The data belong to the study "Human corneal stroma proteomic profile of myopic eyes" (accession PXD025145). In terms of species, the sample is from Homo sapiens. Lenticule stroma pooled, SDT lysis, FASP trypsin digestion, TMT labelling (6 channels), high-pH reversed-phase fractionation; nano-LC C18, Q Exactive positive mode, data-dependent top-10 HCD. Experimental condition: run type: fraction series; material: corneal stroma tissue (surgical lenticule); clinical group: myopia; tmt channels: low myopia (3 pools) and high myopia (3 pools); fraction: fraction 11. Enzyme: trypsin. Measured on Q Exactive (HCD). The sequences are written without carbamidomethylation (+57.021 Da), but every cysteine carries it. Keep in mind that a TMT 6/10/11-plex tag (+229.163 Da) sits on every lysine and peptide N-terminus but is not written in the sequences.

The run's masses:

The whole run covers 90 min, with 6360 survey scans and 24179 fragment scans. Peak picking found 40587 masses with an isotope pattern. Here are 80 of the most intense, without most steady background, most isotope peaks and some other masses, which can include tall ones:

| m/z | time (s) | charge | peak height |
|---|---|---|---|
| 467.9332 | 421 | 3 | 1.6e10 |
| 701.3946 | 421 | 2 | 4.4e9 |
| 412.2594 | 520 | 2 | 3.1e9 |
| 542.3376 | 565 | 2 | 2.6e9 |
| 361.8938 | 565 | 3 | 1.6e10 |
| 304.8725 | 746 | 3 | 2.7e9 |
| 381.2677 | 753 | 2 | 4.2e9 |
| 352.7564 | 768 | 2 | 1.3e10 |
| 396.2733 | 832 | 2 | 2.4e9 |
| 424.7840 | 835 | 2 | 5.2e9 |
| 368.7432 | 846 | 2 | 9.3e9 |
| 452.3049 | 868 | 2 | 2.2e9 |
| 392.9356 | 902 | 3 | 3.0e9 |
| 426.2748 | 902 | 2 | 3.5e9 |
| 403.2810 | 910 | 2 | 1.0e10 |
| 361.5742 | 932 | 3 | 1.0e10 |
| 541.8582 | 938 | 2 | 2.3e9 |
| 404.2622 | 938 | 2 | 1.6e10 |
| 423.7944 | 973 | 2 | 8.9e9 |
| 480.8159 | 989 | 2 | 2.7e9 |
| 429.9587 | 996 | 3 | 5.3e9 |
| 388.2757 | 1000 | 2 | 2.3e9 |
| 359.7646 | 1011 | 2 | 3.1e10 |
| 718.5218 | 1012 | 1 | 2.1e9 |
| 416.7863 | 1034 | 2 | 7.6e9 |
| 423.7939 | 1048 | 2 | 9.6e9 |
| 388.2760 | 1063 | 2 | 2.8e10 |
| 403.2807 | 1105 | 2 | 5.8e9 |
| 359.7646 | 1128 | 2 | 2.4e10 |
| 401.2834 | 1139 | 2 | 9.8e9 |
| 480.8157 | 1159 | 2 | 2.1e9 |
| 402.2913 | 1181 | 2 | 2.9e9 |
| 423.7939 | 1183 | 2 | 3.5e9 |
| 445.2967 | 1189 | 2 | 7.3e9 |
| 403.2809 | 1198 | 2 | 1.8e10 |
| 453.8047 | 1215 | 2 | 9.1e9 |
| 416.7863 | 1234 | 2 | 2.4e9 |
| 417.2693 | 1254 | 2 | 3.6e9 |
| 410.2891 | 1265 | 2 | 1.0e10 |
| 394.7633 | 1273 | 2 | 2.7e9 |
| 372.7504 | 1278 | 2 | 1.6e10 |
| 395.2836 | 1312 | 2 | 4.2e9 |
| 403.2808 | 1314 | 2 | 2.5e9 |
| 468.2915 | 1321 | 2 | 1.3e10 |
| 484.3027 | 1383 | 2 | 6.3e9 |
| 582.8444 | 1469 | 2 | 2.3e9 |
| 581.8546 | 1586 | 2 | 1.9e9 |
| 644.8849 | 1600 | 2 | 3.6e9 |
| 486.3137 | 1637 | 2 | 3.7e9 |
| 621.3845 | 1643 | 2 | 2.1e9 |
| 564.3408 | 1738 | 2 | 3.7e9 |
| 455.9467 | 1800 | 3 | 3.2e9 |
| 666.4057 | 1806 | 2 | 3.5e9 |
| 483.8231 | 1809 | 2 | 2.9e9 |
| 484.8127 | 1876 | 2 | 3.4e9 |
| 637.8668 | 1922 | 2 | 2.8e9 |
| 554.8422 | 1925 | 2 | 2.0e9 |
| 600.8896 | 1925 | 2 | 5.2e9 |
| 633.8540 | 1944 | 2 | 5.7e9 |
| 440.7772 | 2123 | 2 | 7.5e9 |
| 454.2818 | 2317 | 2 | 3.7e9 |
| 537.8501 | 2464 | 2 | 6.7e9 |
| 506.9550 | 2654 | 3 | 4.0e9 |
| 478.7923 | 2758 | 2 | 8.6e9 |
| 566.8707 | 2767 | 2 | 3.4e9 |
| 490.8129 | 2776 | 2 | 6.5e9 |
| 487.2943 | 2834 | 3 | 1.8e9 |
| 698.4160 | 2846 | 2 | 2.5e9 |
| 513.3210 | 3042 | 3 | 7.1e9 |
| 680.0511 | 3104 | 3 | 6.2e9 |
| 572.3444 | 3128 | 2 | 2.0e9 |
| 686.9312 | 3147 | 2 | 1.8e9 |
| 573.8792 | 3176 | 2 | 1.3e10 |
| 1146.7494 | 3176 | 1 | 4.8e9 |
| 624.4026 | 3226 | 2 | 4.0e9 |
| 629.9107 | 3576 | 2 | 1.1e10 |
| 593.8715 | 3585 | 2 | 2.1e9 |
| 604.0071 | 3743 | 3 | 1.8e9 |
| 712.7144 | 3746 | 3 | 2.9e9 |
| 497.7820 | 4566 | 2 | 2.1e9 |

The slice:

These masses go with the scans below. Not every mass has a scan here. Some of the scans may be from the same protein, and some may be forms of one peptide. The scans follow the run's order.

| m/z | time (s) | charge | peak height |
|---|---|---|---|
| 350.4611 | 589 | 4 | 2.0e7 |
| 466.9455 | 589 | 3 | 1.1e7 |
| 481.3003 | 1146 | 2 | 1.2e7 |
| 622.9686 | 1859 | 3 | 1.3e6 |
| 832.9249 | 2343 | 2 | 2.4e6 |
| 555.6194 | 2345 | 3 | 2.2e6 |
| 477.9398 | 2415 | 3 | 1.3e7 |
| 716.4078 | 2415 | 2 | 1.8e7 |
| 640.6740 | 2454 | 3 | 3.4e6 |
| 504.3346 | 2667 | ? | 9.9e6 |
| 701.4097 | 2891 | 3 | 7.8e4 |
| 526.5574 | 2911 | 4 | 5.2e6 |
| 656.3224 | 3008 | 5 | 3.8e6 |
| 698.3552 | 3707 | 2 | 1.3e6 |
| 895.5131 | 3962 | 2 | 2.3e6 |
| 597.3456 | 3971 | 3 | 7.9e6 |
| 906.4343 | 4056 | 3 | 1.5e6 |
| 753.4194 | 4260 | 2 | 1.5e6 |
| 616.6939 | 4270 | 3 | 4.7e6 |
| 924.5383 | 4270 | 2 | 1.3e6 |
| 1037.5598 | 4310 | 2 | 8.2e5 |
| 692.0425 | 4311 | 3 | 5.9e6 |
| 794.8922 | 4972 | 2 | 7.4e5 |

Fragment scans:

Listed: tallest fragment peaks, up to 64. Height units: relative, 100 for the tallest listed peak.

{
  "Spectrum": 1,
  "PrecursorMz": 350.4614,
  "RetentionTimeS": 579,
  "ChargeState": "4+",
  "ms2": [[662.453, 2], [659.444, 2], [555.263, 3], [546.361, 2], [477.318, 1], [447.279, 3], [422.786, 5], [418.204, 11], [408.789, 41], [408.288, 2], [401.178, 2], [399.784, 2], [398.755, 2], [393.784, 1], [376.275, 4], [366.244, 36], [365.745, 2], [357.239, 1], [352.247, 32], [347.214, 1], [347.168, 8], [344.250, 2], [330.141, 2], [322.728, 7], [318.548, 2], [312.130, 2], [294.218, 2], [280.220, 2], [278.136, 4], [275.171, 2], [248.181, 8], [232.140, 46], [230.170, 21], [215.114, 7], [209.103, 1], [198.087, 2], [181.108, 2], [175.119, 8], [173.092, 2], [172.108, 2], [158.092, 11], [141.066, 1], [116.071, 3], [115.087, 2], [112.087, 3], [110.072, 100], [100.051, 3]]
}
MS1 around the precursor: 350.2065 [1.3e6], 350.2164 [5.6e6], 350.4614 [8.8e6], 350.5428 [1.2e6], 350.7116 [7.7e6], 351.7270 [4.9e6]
Matched peaks:
175.119  y1 +R
232.140  y2 +G
347.168  y3 +N(deam)
418.204  y4 +A
555.263  y5 +H
278.136  y5++
294.218  b1++ +K
322.728  b2++ +G
366.244  b3++ +S
422.786  b4++ +L
158.092  y1-NH3
215.114  y2-NH3
330.141  y3-NH3
401.178  y4-NH3
357.239  b3-H2O++
181.108  int. HA-CO
209.103  int. HA
110.072  immonium H
112.087  immonium R-NH3
230.170  tag ion
Plausible peptides: {"KGSLHAN(deam)GR": 0.99}

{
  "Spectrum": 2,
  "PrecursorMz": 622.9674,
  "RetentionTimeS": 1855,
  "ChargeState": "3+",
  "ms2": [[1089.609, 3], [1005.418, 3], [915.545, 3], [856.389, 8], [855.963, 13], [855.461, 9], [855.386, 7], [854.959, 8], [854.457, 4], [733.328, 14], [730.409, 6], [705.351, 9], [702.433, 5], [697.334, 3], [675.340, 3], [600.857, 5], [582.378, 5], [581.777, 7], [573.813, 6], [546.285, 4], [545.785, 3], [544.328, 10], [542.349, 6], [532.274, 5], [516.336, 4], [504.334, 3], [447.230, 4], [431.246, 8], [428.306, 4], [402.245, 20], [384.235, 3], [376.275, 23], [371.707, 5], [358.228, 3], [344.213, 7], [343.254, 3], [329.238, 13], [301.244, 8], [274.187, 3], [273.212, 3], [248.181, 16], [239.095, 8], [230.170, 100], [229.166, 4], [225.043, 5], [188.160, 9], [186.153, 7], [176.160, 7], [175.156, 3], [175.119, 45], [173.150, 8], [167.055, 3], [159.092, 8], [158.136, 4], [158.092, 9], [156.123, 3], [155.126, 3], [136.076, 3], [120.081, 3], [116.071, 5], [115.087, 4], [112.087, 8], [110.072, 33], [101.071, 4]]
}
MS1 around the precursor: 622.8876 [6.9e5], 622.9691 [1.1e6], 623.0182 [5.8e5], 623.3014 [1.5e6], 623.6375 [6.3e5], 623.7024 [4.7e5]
Matched peaks:
175.119  y1 +R
274.187  y2 +V
402.245  y3 +Q
705.351  y6 +TSD
344.213  b1 +N
431.246  b2 +S
544.328  b3 +L
730.409  b4 +W
581.777  b8++
733.328  b11++ +TSD
158.092  y1-NH3
384.235  y3-H2O
516.336  a3
101.071  immonium Q
110.072  immonium H
112.087  immonium R-NH3
159.092  immonium W
230.170  tag ion
Plausible peptides: {"NSLWHTGDTSDQVR plus a sodium ion in place of a proton (+21.982 Da), site not determined": 0.90}

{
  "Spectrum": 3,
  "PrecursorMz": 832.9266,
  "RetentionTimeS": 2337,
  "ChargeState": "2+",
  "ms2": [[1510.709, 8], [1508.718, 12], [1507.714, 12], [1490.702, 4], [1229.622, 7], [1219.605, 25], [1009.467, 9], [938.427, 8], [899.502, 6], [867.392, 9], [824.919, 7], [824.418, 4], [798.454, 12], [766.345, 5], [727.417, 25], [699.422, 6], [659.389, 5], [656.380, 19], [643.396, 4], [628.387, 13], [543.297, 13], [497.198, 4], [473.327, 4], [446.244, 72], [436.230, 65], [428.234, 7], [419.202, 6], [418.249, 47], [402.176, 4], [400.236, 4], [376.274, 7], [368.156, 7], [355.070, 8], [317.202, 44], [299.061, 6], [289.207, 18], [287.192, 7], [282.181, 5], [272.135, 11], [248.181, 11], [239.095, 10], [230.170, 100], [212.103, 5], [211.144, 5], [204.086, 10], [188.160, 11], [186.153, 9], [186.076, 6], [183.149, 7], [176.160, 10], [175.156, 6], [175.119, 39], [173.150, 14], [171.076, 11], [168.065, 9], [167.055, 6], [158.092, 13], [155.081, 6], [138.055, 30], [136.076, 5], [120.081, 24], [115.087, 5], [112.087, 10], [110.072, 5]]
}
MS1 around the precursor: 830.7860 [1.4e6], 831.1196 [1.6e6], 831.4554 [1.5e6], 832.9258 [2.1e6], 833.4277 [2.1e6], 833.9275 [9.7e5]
Matched peaks:
175.119  y1 +R
436.230  y3 +FN
766.345  y7
867.392  y8 +T
938.427  y9 +A
1009.467  y10 +A
1219.605  y12 +PL
317.202  b1 +S
446.244  b2 +E
543.297  b3 +P
656.380  b4 +L
727.417  b5 +A
798.454  b6 +A
899.502  b7 +T
1229.622  b11
158.092  y1-NH3
272.135  y2-NH3
419.202  y3-NH3
428.234  b2-H2O
289.207  a1
418.249  a2
628.387  a4
699.422  a5
824.418  prec-NH3++
183.149  int. PL-CO
211.144  int. PL
282.181  int. PLA
112.087  immonium R-NH3
120.081  immonium F
230.170  tag ion
824.919  prec-NH3++ iso1
Plausible peptides: {"SEPLAATGTGDFNR": 0.99}

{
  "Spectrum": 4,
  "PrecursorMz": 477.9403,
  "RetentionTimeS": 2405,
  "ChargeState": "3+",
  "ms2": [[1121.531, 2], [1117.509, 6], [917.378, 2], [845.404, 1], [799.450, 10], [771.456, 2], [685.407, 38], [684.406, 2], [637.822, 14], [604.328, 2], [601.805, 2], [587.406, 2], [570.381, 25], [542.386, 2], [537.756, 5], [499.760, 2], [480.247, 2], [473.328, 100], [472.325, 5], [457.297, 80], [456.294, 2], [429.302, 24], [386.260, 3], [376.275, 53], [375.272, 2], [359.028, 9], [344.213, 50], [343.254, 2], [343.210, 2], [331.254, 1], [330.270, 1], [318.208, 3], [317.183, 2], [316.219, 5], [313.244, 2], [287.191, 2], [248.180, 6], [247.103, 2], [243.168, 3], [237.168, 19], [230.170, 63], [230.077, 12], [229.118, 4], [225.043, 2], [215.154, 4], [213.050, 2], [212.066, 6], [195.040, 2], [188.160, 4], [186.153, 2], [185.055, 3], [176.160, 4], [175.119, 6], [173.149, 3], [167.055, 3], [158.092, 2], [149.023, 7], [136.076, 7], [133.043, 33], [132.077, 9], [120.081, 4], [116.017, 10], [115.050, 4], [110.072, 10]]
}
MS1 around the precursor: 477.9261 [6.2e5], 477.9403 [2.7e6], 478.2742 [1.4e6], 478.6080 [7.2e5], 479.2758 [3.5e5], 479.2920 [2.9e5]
Matched peaks:
376.275  y1 +K
473.328  y2 +P
237.168  y2++
317.183  y3++ +C
344.213  b1 +N
457.297  b2 +I
570.381  b3 +L
685.407  b4 +D
799.450  b5 +N
845.404  y5-NH3
316.219  a1
429.302  a2
542.386  a3
771.456  a5
229.118  int. LD
230.077  int. DN
133.043  immonium C(cam)
230.170  tag ion
Plausible peptides: {"NILDNCPK": 0.99}

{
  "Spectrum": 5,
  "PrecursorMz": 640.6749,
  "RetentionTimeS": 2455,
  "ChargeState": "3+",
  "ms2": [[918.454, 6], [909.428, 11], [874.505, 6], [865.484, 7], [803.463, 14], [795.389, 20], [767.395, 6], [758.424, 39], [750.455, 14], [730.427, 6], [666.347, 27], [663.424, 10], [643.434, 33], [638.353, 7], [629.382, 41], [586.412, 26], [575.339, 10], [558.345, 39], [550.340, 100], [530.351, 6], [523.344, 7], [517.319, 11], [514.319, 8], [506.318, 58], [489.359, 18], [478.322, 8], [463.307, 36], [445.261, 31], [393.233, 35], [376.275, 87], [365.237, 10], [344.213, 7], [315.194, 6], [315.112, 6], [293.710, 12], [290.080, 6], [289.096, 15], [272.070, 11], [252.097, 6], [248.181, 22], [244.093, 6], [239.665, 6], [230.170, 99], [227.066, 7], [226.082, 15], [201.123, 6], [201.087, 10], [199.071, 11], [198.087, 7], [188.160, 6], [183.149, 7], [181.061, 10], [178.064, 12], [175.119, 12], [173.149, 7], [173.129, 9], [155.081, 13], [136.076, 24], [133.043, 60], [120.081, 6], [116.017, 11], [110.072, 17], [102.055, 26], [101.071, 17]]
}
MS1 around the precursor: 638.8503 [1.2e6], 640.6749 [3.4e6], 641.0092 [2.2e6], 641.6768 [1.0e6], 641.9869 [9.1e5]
Matched peaks:
376.275  y1 +K
489.359  y2 +L
586.412  y3 +P
293.710  y3++
643.434  y4 +G
803.463  y5 +C
874.505  y6 +A
344.213  b1 +N
445.261  b2 +T
558.345  b3 +I
629.382  b4 +A
758.424  b5 +E
918.454  b6 +C
530.351  a3
730.427  a5
289.096  int. ACG
315.112  int. CGP
101.071  immonium Q
102.055  immonium E
133.043  immonium C(cam)
230.170  tag ion
Plausible peptides: {"NTIAECQACGPLK": 0.99}

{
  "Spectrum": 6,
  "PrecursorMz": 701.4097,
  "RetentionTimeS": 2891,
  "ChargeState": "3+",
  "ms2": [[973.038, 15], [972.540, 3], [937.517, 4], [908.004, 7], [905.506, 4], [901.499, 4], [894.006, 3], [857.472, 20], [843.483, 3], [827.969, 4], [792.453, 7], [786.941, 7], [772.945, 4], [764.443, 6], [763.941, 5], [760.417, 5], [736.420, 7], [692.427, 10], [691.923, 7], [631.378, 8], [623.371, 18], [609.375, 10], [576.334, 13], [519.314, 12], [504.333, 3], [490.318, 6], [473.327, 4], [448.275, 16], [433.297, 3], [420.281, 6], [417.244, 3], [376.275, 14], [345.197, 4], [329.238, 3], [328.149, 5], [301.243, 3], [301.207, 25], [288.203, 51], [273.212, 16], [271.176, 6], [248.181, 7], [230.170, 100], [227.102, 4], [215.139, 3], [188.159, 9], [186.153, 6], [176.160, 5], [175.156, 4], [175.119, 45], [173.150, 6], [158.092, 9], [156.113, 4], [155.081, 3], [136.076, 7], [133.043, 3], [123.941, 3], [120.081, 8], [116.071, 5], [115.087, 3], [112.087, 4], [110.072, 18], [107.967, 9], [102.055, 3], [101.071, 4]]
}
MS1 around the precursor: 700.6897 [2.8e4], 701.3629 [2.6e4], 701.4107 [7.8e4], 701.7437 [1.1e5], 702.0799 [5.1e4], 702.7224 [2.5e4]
Matched peaks:
175.119  y1 +R
288.203  y2 +L
417.244  y3 +E
631.378  y5 +TI
857.472  y7 +PE
763.941  y11++
792.453  y12++ +G
827.969  y13++ +A
901.499  y14++ +F
301.207  b1 +A
448.275  b2 +F
519.314  b3 +A
576.334  b4 +G
760.417  b6 +PS
623.371  b8++ +QK
736.420  b10++ +PE
786.941  b11++ +T
843.483  b12++ +I
908.004  b13++ +E
158.092  y1-NH3
271.176  y2-NH3
273.212  a1
420.281  a2
155.081  int. GP
215.139  int. TI
227.102  int. PE
328.149  int. PET
101.071  immonium Q
102.055  immonium E
112.087  immonium R-NH3
120.081  immonium F
230.170  tag ion
764.443  y11++ iso1
Plausible peptides: {"AFAGPSQKPETIELR": 0.90}

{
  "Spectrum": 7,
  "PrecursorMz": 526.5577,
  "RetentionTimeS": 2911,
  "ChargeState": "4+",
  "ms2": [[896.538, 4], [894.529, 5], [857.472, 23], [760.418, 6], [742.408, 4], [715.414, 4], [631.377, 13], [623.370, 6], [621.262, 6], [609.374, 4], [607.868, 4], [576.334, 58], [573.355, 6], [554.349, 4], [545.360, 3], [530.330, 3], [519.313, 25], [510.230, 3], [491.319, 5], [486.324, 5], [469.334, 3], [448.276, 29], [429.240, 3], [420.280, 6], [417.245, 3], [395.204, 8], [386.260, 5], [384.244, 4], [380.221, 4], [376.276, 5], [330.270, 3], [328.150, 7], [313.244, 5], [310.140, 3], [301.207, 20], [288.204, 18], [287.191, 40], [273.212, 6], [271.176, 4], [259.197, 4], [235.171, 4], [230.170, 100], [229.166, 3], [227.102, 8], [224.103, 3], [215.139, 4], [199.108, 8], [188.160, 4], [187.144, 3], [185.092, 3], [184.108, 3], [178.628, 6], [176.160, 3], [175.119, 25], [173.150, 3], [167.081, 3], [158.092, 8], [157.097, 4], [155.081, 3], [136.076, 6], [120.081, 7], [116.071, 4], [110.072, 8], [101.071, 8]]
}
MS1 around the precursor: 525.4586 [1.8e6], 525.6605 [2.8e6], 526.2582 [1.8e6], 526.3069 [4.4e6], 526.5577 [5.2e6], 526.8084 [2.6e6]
Matched peaks:
175.119  y1 +R
288.204  y2 +L
417.245  y3 +E
530.330  y4 +I
631.377  y5 +T
857.472  y7 +PE
429.240  y7++
607.868  y8++ +K
715.414  y10++ +SQ
301.207  b1 +A
448.276  b2 +F
519.313  b3 +A
576.334  b4 +G
760.418  b6 +PS
623.370  b8++ +QK
158.092  y1-NH3
271.176  y2-NH3
742.408  b6-H2O
273.212  a1
420.280  a2
491.319  a3
155.081  int. GP
157.097  int. PS-CO
167.081  int. PS-H2O
185.092  int. PS
187.144  int. TI-CO
199.108  int. PE-CO
215.139  int. TI
227.102  int. PE
310.140  int. PET-H2O
328.150  int. PET
486.324  int. QK
573.355  int. SQK
101.071  immonium Q
120.081  immonium F
230.170  tag ion
Plausible peptides: {"AFAGPSQKPETIELR selected as M+1": 0.99}

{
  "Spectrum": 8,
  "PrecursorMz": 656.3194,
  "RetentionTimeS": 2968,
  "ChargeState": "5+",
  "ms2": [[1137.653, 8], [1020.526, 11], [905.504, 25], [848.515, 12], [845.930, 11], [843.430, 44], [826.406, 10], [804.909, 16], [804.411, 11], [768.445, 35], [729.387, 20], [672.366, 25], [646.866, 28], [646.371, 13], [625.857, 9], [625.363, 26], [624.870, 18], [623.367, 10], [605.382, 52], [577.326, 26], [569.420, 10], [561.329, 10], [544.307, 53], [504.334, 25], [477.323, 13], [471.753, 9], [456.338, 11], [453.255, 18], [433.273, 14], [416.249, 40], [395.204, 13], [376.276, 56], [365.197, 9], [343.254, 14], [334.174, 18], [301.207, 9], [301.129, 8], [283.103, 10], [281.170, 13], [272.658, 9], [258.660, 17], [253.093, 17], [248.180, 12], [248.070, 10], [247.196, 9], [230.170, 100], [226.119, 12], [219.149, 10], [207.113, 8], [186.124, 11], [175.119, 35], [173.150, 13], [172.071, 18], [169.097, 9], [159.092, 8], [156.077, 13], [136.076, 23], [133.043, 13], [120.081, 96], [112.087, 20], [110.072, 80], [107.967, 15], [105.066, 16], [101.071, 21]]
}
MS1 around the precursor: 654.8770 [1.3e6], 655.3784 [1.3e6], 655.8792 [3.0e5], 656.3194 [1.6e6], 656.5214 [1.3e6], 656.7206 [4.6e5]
Matched peaks:
376.276  y1 +K
504.334  y2 +Q
605.382  y3 +T
768.445  y4 +Y
905.504  y5 +H
453.255  y5++
1020.526  y6 +N(deam)
804.411  y11++
416.249  b1 +W
544.307  b2 +Q
826.406  b5-H2O
172.071  int. GN
248.070  int. SC
253.093  int. HN(deam)
301.129  int. HY
334.174  int. VFS
101.071  immonium Q
110.072  immonium H
120.081  immonium F
133.043  immonium C(cam)
136.076  immonium Y
159.092  immonium W
230.170  tag ion
804.909  y11++ iso1
Plausible peptides: {"WQEGNVFSCSVM(ox)HEALHN(deam)HYTQK": 0.80, "WQEGNVFSCSVM(ox)HEALHNHYTQK selected as M+1": 0.05}
Deamidation and a 13C precursor both add about 1 Da.

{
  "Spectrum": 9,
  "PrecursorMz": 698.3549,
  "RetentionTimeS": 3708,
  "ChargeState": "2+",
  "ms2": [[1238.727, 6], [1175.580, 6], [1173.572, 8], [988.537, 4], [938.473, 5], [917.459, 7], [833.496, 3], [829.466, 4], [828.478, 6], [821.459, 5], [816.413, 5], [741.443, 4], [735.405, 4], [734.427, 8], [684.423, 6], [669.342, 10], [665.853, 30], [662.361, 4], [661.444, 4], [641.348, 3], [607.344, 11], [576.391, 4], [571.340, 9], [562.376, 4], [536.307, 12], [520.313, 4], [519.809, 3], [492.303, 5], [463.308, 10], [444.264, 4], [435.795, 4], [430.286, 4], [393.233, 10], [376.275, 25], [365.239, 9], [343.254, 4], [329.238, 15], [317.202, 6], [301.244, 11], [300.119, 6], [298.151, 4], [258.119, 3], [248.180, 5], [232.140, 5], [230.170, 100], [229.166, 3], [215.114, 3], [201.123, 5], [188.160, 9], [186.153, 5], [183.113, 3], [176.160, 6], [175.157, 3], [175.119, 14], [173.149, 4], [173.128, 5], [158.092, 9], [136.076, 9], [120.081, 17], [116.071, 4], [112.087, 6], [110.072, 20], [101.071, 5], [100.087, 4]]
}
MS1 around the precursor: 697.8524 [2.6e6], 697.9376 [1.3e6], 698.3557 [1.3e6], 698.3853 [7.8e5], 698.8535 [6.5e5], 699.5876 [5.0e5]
Matched peaks:
175.119  y1 +R
232.140  y2 +G
393.233  b1 +Y
669.342  b3 +FE
816.413  b4 +F
917.459  b5 +T
158.092  y1-NH3
215.114  y2-NH3
662.361  y6-CH4SO
938.473  y8-CH4SO
365.239  a1
641.348  a3
665.853  prec-CH4SO++
112.087  immonium R-NH3
120.081  immonium F
136.076  immonium Y
230.170  tag ion
Plausible peptides: {"YFEFTVM(ox)GR selected as M+1": 0.85}

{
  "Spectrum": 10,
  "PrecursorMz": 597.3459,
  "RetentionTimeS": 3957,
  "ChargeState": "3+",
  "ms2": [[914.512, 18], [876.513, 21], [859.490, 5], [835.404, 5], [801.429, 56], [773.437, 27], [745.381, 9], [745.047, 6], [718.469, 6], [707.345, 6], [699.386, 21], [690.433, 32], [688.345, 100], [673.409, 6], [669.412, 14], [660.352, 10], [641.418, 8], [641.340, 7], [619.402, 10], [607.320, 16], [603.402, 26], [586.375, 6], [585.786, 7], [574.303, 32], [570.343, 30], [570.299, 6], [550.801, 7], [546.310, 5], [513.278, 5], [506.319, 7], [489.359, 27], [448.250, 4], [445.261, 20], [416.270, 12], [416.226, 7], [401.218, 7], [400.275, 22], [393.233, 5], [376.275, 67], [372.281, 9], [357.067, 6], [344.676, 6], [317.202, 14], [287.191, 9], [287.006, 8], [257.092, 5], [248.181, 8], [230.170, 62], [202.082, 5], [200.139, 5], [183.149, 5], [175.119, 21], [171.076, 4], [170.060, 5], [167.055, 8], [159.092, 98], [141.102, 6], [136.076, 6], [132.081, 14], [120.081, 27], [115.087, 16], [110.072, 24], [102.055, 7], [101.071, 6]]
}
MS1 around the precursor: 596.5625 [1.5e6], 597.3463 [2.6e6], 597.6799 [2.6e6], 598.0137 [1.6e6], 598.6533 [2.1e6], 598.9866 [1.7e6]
Matched peaks:
376.275  y1 +K
489.359  y2 +L
603.402  y3 +N
690.433  y4 +S
876.513  y5 +W
317.202  b1 +S
445.261  b2 +Q
574.303  b3 +E
688.345  b4 +N
801.429  b5 +I
914.512  b6 +I
586.375  y3-NH3
673.409  y4-NH3
859.490  y5-NH3
546.310  a3
660.352  a4
773.437  a5
202.082  int. SN
101.071  immonium Q
102.055  immonium E
159.092  immonium W
230.170  tag ion
Plausible peptides: {"SQENIIWSNLK": 0.99}

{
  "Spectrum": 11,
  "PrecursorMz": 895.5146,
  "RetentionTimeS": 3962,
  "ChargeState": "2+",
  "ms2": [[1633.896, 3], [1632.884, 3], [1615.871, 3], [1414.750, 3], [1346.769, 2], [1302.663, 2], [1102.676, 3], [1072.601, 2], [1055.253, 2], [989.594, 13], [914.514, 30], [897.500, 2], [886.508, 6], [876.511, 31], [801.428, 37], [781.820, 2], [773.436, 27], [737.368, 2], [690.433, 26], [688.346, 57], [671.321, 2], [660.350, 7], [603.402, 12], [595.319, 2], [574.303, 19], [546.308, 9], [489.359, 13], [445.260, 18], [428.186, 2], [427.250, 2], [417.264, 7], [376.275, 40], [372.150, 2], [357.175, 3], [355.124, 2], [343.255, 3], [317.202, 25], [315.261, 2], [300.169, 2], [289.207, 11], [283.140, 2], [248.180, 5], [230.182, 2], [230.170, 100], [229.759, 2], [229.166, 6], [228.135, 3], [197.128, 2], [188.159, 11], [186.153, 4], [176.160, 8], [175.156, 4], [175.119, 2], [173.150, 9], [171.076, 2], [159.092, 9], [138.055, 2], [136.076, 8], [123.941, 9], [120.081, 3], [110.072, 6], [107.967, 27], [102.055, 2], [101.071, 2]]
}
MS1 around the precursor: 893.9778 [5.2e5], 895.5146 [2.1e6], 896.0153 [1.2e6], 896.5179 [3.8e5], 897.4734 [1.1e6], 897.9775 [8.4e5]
Same neutral mass as scan 10, at another charge and at about the same time. The peaks in common include that scan's b4, b5, b6, y1, y2, y3, y4 and y5.
Matched peaks:
376.275  y1 +K
489.359  y2 +L
603.402  y3 +N
690.433  y4 +S
876.511  y5 +W
989.594  y6 +I
1102.676  y7 +I
317.202  b1 +S
445.260  b2 +Q
574.303  b3 +E
688.346  b4 +N
801.428  b5 +I
914.514  b6 +I
1414.750  b10
427.250  b2-H2O
671.321  b4-NH3
289.207  a1
417.264  a2
546.308  a3
660.350  a4
773.436  a5
886.508  prec-H2O++
228.135  int. NI
300.169  int. IW
357.175  int. ENI
372.150  int. QEN
101.071  immonium Q
102.055  immonium E
159.092  immonium W
230.170  tag ion
Plausible peptides: {"SQENIIWSNLK": 0.99}

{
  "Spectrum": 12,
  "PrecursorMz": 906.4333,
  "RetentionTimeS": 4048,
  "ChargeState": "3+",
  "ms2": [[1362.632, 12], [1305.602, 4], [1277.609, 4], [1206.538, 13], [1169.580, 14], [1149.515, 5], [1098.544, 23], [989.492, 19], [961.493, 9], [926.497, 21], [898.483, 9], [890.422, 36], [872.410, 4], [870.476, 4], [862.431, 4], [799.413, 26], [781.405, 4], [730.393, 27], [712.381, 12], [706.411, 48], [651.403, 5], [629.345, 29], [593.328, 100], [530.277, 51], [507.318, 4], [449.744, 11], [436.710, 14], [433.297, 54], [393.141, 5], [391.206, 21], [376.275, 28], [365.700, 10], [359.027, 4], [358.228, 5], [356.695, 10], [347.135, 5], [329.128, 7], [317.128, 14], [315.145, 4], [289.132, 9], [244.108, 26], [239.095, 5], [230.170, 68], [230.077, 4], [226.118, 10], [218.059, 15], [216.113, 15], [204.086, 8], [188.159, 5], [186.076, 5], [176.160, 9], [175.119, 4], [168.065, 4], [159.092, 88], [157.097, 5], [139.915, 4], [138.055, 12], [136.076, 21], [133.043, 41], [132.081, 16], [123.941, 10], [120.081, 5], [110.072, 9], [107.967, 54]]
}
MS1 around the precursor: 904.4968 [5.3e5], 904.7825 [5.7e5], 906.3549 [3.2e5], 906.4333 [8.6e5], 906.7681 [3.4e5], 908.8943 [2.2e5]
Matched peaks:
376.275  y1 +K
433.297  y2 +G
593.328  y3 +C
706.411  y4 +I
926.497  y6 +GY
1098.544  y8 +GD
1169.580  y9 +A
358.228  b1 +Q
530.277  b3 +GD
629.345  b4 +V
730.393  b5 +T
890.422  b6 +C
989.492  b7 +V
1149.515  b8 +C
1206.538  b9 +G
1305.602  b10 +V
1362.632  b11 +G
712.381  b5-H2O
872.410  b6-H2O
862.431  a6
961.493  a7
1277.609  a10
157.097  int. GV
216.113  int. GW-CO
218.059  int. CG
230.077  int. GDG
244.108  int. GW
315.145  int. GWA
317.128  int. VCG
393.141  int. GDGY
133.043  immonium C(cam)
136.076  immonium Y
159.092  immonium W
230.170  tag ion
Plausible peptides: {"QGDVTCVCGVGWAGDGYICGK": 0.99}

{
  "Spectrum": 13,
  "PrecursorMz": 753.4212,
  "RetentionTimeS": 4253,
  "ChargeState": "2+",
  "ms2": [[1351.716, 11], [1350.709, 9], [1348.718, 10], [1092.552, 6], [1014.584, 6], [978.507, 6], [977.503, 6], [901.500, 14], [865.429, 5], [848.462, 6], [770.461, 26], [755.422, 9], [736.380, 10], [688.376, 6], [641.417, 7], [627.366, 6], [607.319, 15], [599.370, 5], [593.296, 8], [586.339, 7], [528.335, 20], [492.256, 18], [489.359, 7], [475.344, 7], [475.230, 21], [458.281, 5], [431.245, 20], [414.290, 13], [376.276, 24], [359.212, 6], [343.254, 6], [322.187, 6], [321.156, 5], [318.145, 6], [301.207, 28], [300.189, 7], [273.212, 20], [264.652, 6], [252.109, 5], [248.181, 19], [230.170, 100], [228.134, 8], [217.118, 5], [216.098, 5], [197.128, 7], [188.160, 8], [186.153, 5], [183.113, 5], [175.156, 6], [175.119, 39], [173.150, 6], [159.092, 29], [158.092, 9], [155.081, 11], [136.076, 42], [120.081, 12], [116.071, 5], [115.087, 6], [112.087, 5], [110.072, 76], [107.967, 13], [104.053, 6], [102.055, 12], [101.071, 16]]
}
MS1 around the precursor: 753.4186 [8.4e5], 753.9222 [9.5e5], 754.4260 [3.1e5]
Matched peaks:
175.119  y1 +R
492.256  y4 +PGY
736.380  y6 +ML
865.429  y7 +E
978.507  y8 +I
1092.552  y9 +N
301.207  b1 +A
414.290  b2 +L
528.335  b3 +N
641.417  b4 +I
770.461  b5 +E
901.500  b6 +M
1014.584  b7 +L
158.092  y1-NH3
321.156  y2-NH3
475.230  y4-NH3
273.212  a1
318.145  int. PGY
102.055  immonium E
104.053  immonium M
112.087  immonium R-NH3
136.076  immonium Y
230.170  tag ion
Plausible peptides: {"ALNIEMLPGYR": 0.99}

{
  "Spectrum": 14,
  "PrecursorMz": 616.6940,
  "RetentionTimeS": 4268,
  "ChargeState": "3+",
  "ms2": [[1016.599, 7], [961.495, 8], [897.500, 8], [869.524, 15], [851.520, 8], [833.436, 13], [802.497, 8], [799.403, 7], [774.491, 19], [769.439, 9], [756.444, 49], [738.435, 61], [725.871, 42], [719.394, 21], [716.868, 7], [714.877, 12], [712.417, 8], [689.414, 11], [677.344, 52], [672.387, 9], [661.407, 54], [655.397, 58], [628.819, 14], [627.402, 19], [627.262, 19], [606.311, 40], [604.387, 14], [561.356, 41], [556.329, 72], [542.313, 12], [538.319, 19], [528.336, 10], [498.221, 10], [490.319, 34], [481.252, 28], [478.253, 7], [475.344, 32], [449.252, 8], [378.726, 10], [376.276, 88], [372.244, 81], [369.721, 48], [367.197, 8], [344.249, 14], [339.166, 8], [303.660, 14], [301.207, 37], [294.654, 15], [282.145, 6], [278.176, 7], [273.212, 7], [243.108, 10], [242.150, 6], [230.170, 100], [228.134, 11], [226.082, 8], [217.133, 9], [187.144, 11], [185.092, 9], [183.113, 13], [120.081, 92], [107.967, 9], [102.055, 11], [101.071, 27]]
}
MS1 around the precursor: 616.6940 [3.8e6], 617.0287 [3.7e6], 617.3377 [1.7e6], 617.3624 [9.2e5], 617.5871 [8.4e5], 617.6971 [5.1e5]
Matched peaks:
376.276  y1 +K
475.344  y2 +V
604.387  y3 +E
661.407  y4 +G
774.491  y5 +L
478.253  b2 +M(ox)T
606.311  b3 +Q
719.394  b4 +L
833.436  b5 +N
961.495  b6 +Q
542.313  b3-CH4SO
655.397  b4-CH4SO
769.439  b5-CH4SO
897.500  b6-CH4SO
101.071  immonium Q
102.055  immonium E
230.170  tag ion
Plausible peptides: {"M(ox)TQLNQLLGEVK": 0.99}

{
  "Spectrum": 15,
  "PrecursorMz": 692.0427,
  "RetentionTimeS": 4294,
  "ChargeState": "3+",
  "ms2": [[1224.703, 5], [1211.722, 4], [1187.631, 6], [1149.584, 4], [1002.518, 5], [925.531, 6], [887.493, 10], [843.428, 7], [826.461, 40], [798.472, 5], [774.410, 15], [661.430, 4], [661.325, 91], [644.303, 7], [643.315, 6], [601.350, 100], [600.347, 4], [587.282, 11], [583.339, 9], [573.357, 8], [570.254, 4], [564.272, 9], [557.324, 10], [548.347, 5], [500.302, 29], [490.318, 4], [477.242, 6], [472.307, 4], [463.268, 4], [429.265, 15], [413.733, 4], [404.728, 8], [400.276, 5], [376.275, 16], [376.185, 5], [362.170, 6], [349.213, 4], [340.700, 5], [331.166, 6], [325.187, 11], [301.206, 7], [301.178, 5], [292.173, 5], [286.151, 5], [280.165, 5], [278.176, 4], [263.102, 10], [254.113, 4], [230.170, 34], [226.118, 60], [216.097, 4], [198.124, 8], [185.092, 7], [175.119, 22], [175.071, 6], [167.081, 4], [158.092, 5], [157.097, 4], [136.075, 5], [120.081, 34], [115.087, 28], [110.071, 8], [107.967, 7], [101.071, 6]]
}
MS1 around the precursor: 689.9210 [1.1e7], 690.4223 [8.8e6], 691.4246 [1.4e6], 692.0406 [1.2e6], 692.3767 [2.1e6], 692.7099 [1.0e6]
Matched peaks:
175.119  y1 +R
477.242  y4 +SSQ
564.272  y5 +S
661.325  y6 +P
331.166  y6++
774.410  y7 +L
887.493  y8 +L
1002.518  y9 +D
1149.584  y10 +F
301.206  b1 +A
429.265  b2 +Q
500.302  b3 +A
601.350  b4 +T
826.461  b6 +PQ
925.531  b7 +V
1187.631  b9 +FD
158.092  y1-NH3
286.151  y2-NH3
643.315  y6-H2O
644.303  y6-NH3
583.339  b4-H2O
472.307  a3
573.357  a4
157.097  int. PS-CO
167.081  int. PS-H2O
175.071  int. SS
185.092  int. PS
198.124  int. PQ-CO
216.097  int. SQ
226.118  int. PQ
263.102  int. FD
325.187  int. PQV
362.170  int. VFD
376.185  int. FDL
587.282  int. PQVFD
101.071  immonium Q
120.081  immonium F
230.170  tag ion
Plausible peptides: {"AQATPQVFDLLPSSSQR": 0.99}

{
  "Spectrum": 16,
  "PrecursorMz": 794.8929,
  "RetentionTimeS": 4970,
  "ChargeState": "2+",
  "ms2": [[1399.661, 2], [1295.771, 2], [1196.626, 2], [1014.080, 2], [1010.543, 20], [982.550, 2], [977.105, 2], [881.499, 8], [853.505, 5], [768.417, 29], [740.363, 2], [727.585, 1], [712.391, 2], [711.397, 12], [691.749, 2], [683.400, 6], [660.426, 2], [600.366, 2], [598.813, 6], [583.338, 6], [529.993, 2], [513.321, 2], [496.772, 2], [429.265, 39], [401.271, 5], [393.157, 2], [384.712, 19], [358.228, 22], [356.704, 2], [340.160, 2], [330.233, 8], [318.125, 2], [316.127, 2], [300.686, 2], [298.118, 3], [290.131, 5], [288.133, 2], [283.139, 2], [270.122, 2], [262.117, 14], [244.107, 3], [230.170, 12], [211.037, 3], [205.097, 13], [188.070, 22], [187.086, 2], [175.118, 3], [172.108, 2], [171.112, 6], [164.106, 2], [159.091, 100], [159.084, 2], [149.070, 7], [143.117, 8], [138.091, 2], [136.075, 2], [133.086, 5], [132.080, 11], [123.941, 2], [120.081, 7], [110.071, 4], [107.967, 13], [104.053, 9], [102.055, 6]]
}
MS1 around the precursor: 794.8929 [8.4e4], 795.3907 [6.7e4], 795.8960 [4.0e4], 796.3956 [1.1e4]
Matched peaks:
205.097  y1 +W
262.117  y2 +G
393.157  y3 +M
358.228  b1 +Q
429.265  b2 +A
583.338  b4 +PG
711.397  b5 +Q
768.417  b6 +G
881.499  b7 +L
1010.543  b8 +E
1196.626  b9 +W
187.086  y1-H2O
244.107  y2-H2O
330.233  a1
401.271  a2
683.400  a5
853.505  a7
982.550  a8
143.117  int. GL-CO
171.112  int. GL
283.139  int. PGQ
288.133  int. EW-CO
290.131  int. WM-CO
298.118  int. EW-H2O
316.127  int. EW
318.125  int. WM
340.160  int. PGQG
102.055  immonium E
104.053  immonium M
159.091  immonium W
230.170  tag ion
Plausible peptides: {"QAPGQGLEWMGW": 0.99}

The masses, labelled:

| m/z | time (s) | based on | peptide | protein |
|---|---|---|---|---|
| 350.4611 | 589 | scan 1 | KGSLHAN(deam)GR | CP |
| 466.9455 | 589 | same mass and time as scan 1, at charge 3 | KGSLHAN(deam)GR | CP |
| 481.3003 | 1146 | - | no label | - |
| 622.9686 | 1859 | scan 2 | NSLWHTGDTSDQVR with a sodium ion in place of a proton (+21.982 Da) (unlocalised) | THBS4 |
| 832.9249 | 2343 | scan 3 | SEPLAATGTGDFNR | THBS4 |
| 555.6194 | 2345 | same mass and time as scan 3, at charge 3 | SEPLAATGTGDFNR | THBS4 |
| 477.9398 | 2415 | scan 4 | NILDNCPK | THBS4 |
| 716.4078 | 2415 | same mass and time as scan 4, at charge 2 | NILDNCPK | THBS4 |
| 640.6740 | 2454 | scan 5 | NTIAECQACGPLK | THBS4 |
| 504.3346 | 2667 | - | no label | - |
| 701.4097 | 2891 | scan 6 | AFAGPSQKPETIELR | THBS4 |
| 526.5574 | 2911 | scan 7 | AFAGPSQKPETIELR selected as M+1 | THBS4 |
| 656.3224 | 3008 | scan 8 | WQEGNVFSCSVM(ox)HEALHN(deam)HYTQK (uncertain) | IGHG4 |
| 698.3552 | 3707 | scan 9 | YFEFTVM(ox)GR selected as M+1 | THBS4 |
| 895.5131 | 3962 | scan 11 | SQENIIWSNLK | THBS4 |
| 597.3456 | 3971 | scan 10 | SQENIIWSNLK | THBS4 |
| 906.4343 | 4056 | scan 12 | QGDVTCVCGVGWAGDGYICGK | THBS4 |
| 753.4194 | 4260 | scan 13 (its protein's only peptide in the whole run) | ALNIEMLPGYR | COLGALT2 (rests on one peptide) |
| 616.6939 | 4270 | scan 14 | M(ox)TQLNQLLGEVK | THBS4 |
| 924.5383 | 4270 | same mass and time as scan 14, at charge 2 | M(ox)TQLNQLLGEVK | THBS4 |
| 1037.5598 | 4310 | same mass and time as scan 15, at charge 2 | AQATPQVFDLLPSSSQR | THBS4 |
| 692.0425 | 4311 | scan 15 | AQATPQVFDLLPSSSQR | THBS4 |
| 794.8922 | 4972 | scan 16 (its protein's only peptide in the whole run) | QAPGQGLEWMGW | IGHV7-4-1 (or a close relative) (rests on one peptide) |

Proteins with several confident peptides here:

- Scans 2, 3, 4, 5, 6, 7, 9, 10, 11, 12, 14 and 15: 10 peptides of Thrombospondin-4 (THBS4, P35443). These scans cover residues 24-40, 86-94, 159-173, 208-221, 227-238, 253-265, 443-463, 577-584, 851-864 and 927-937 of its 961 residues.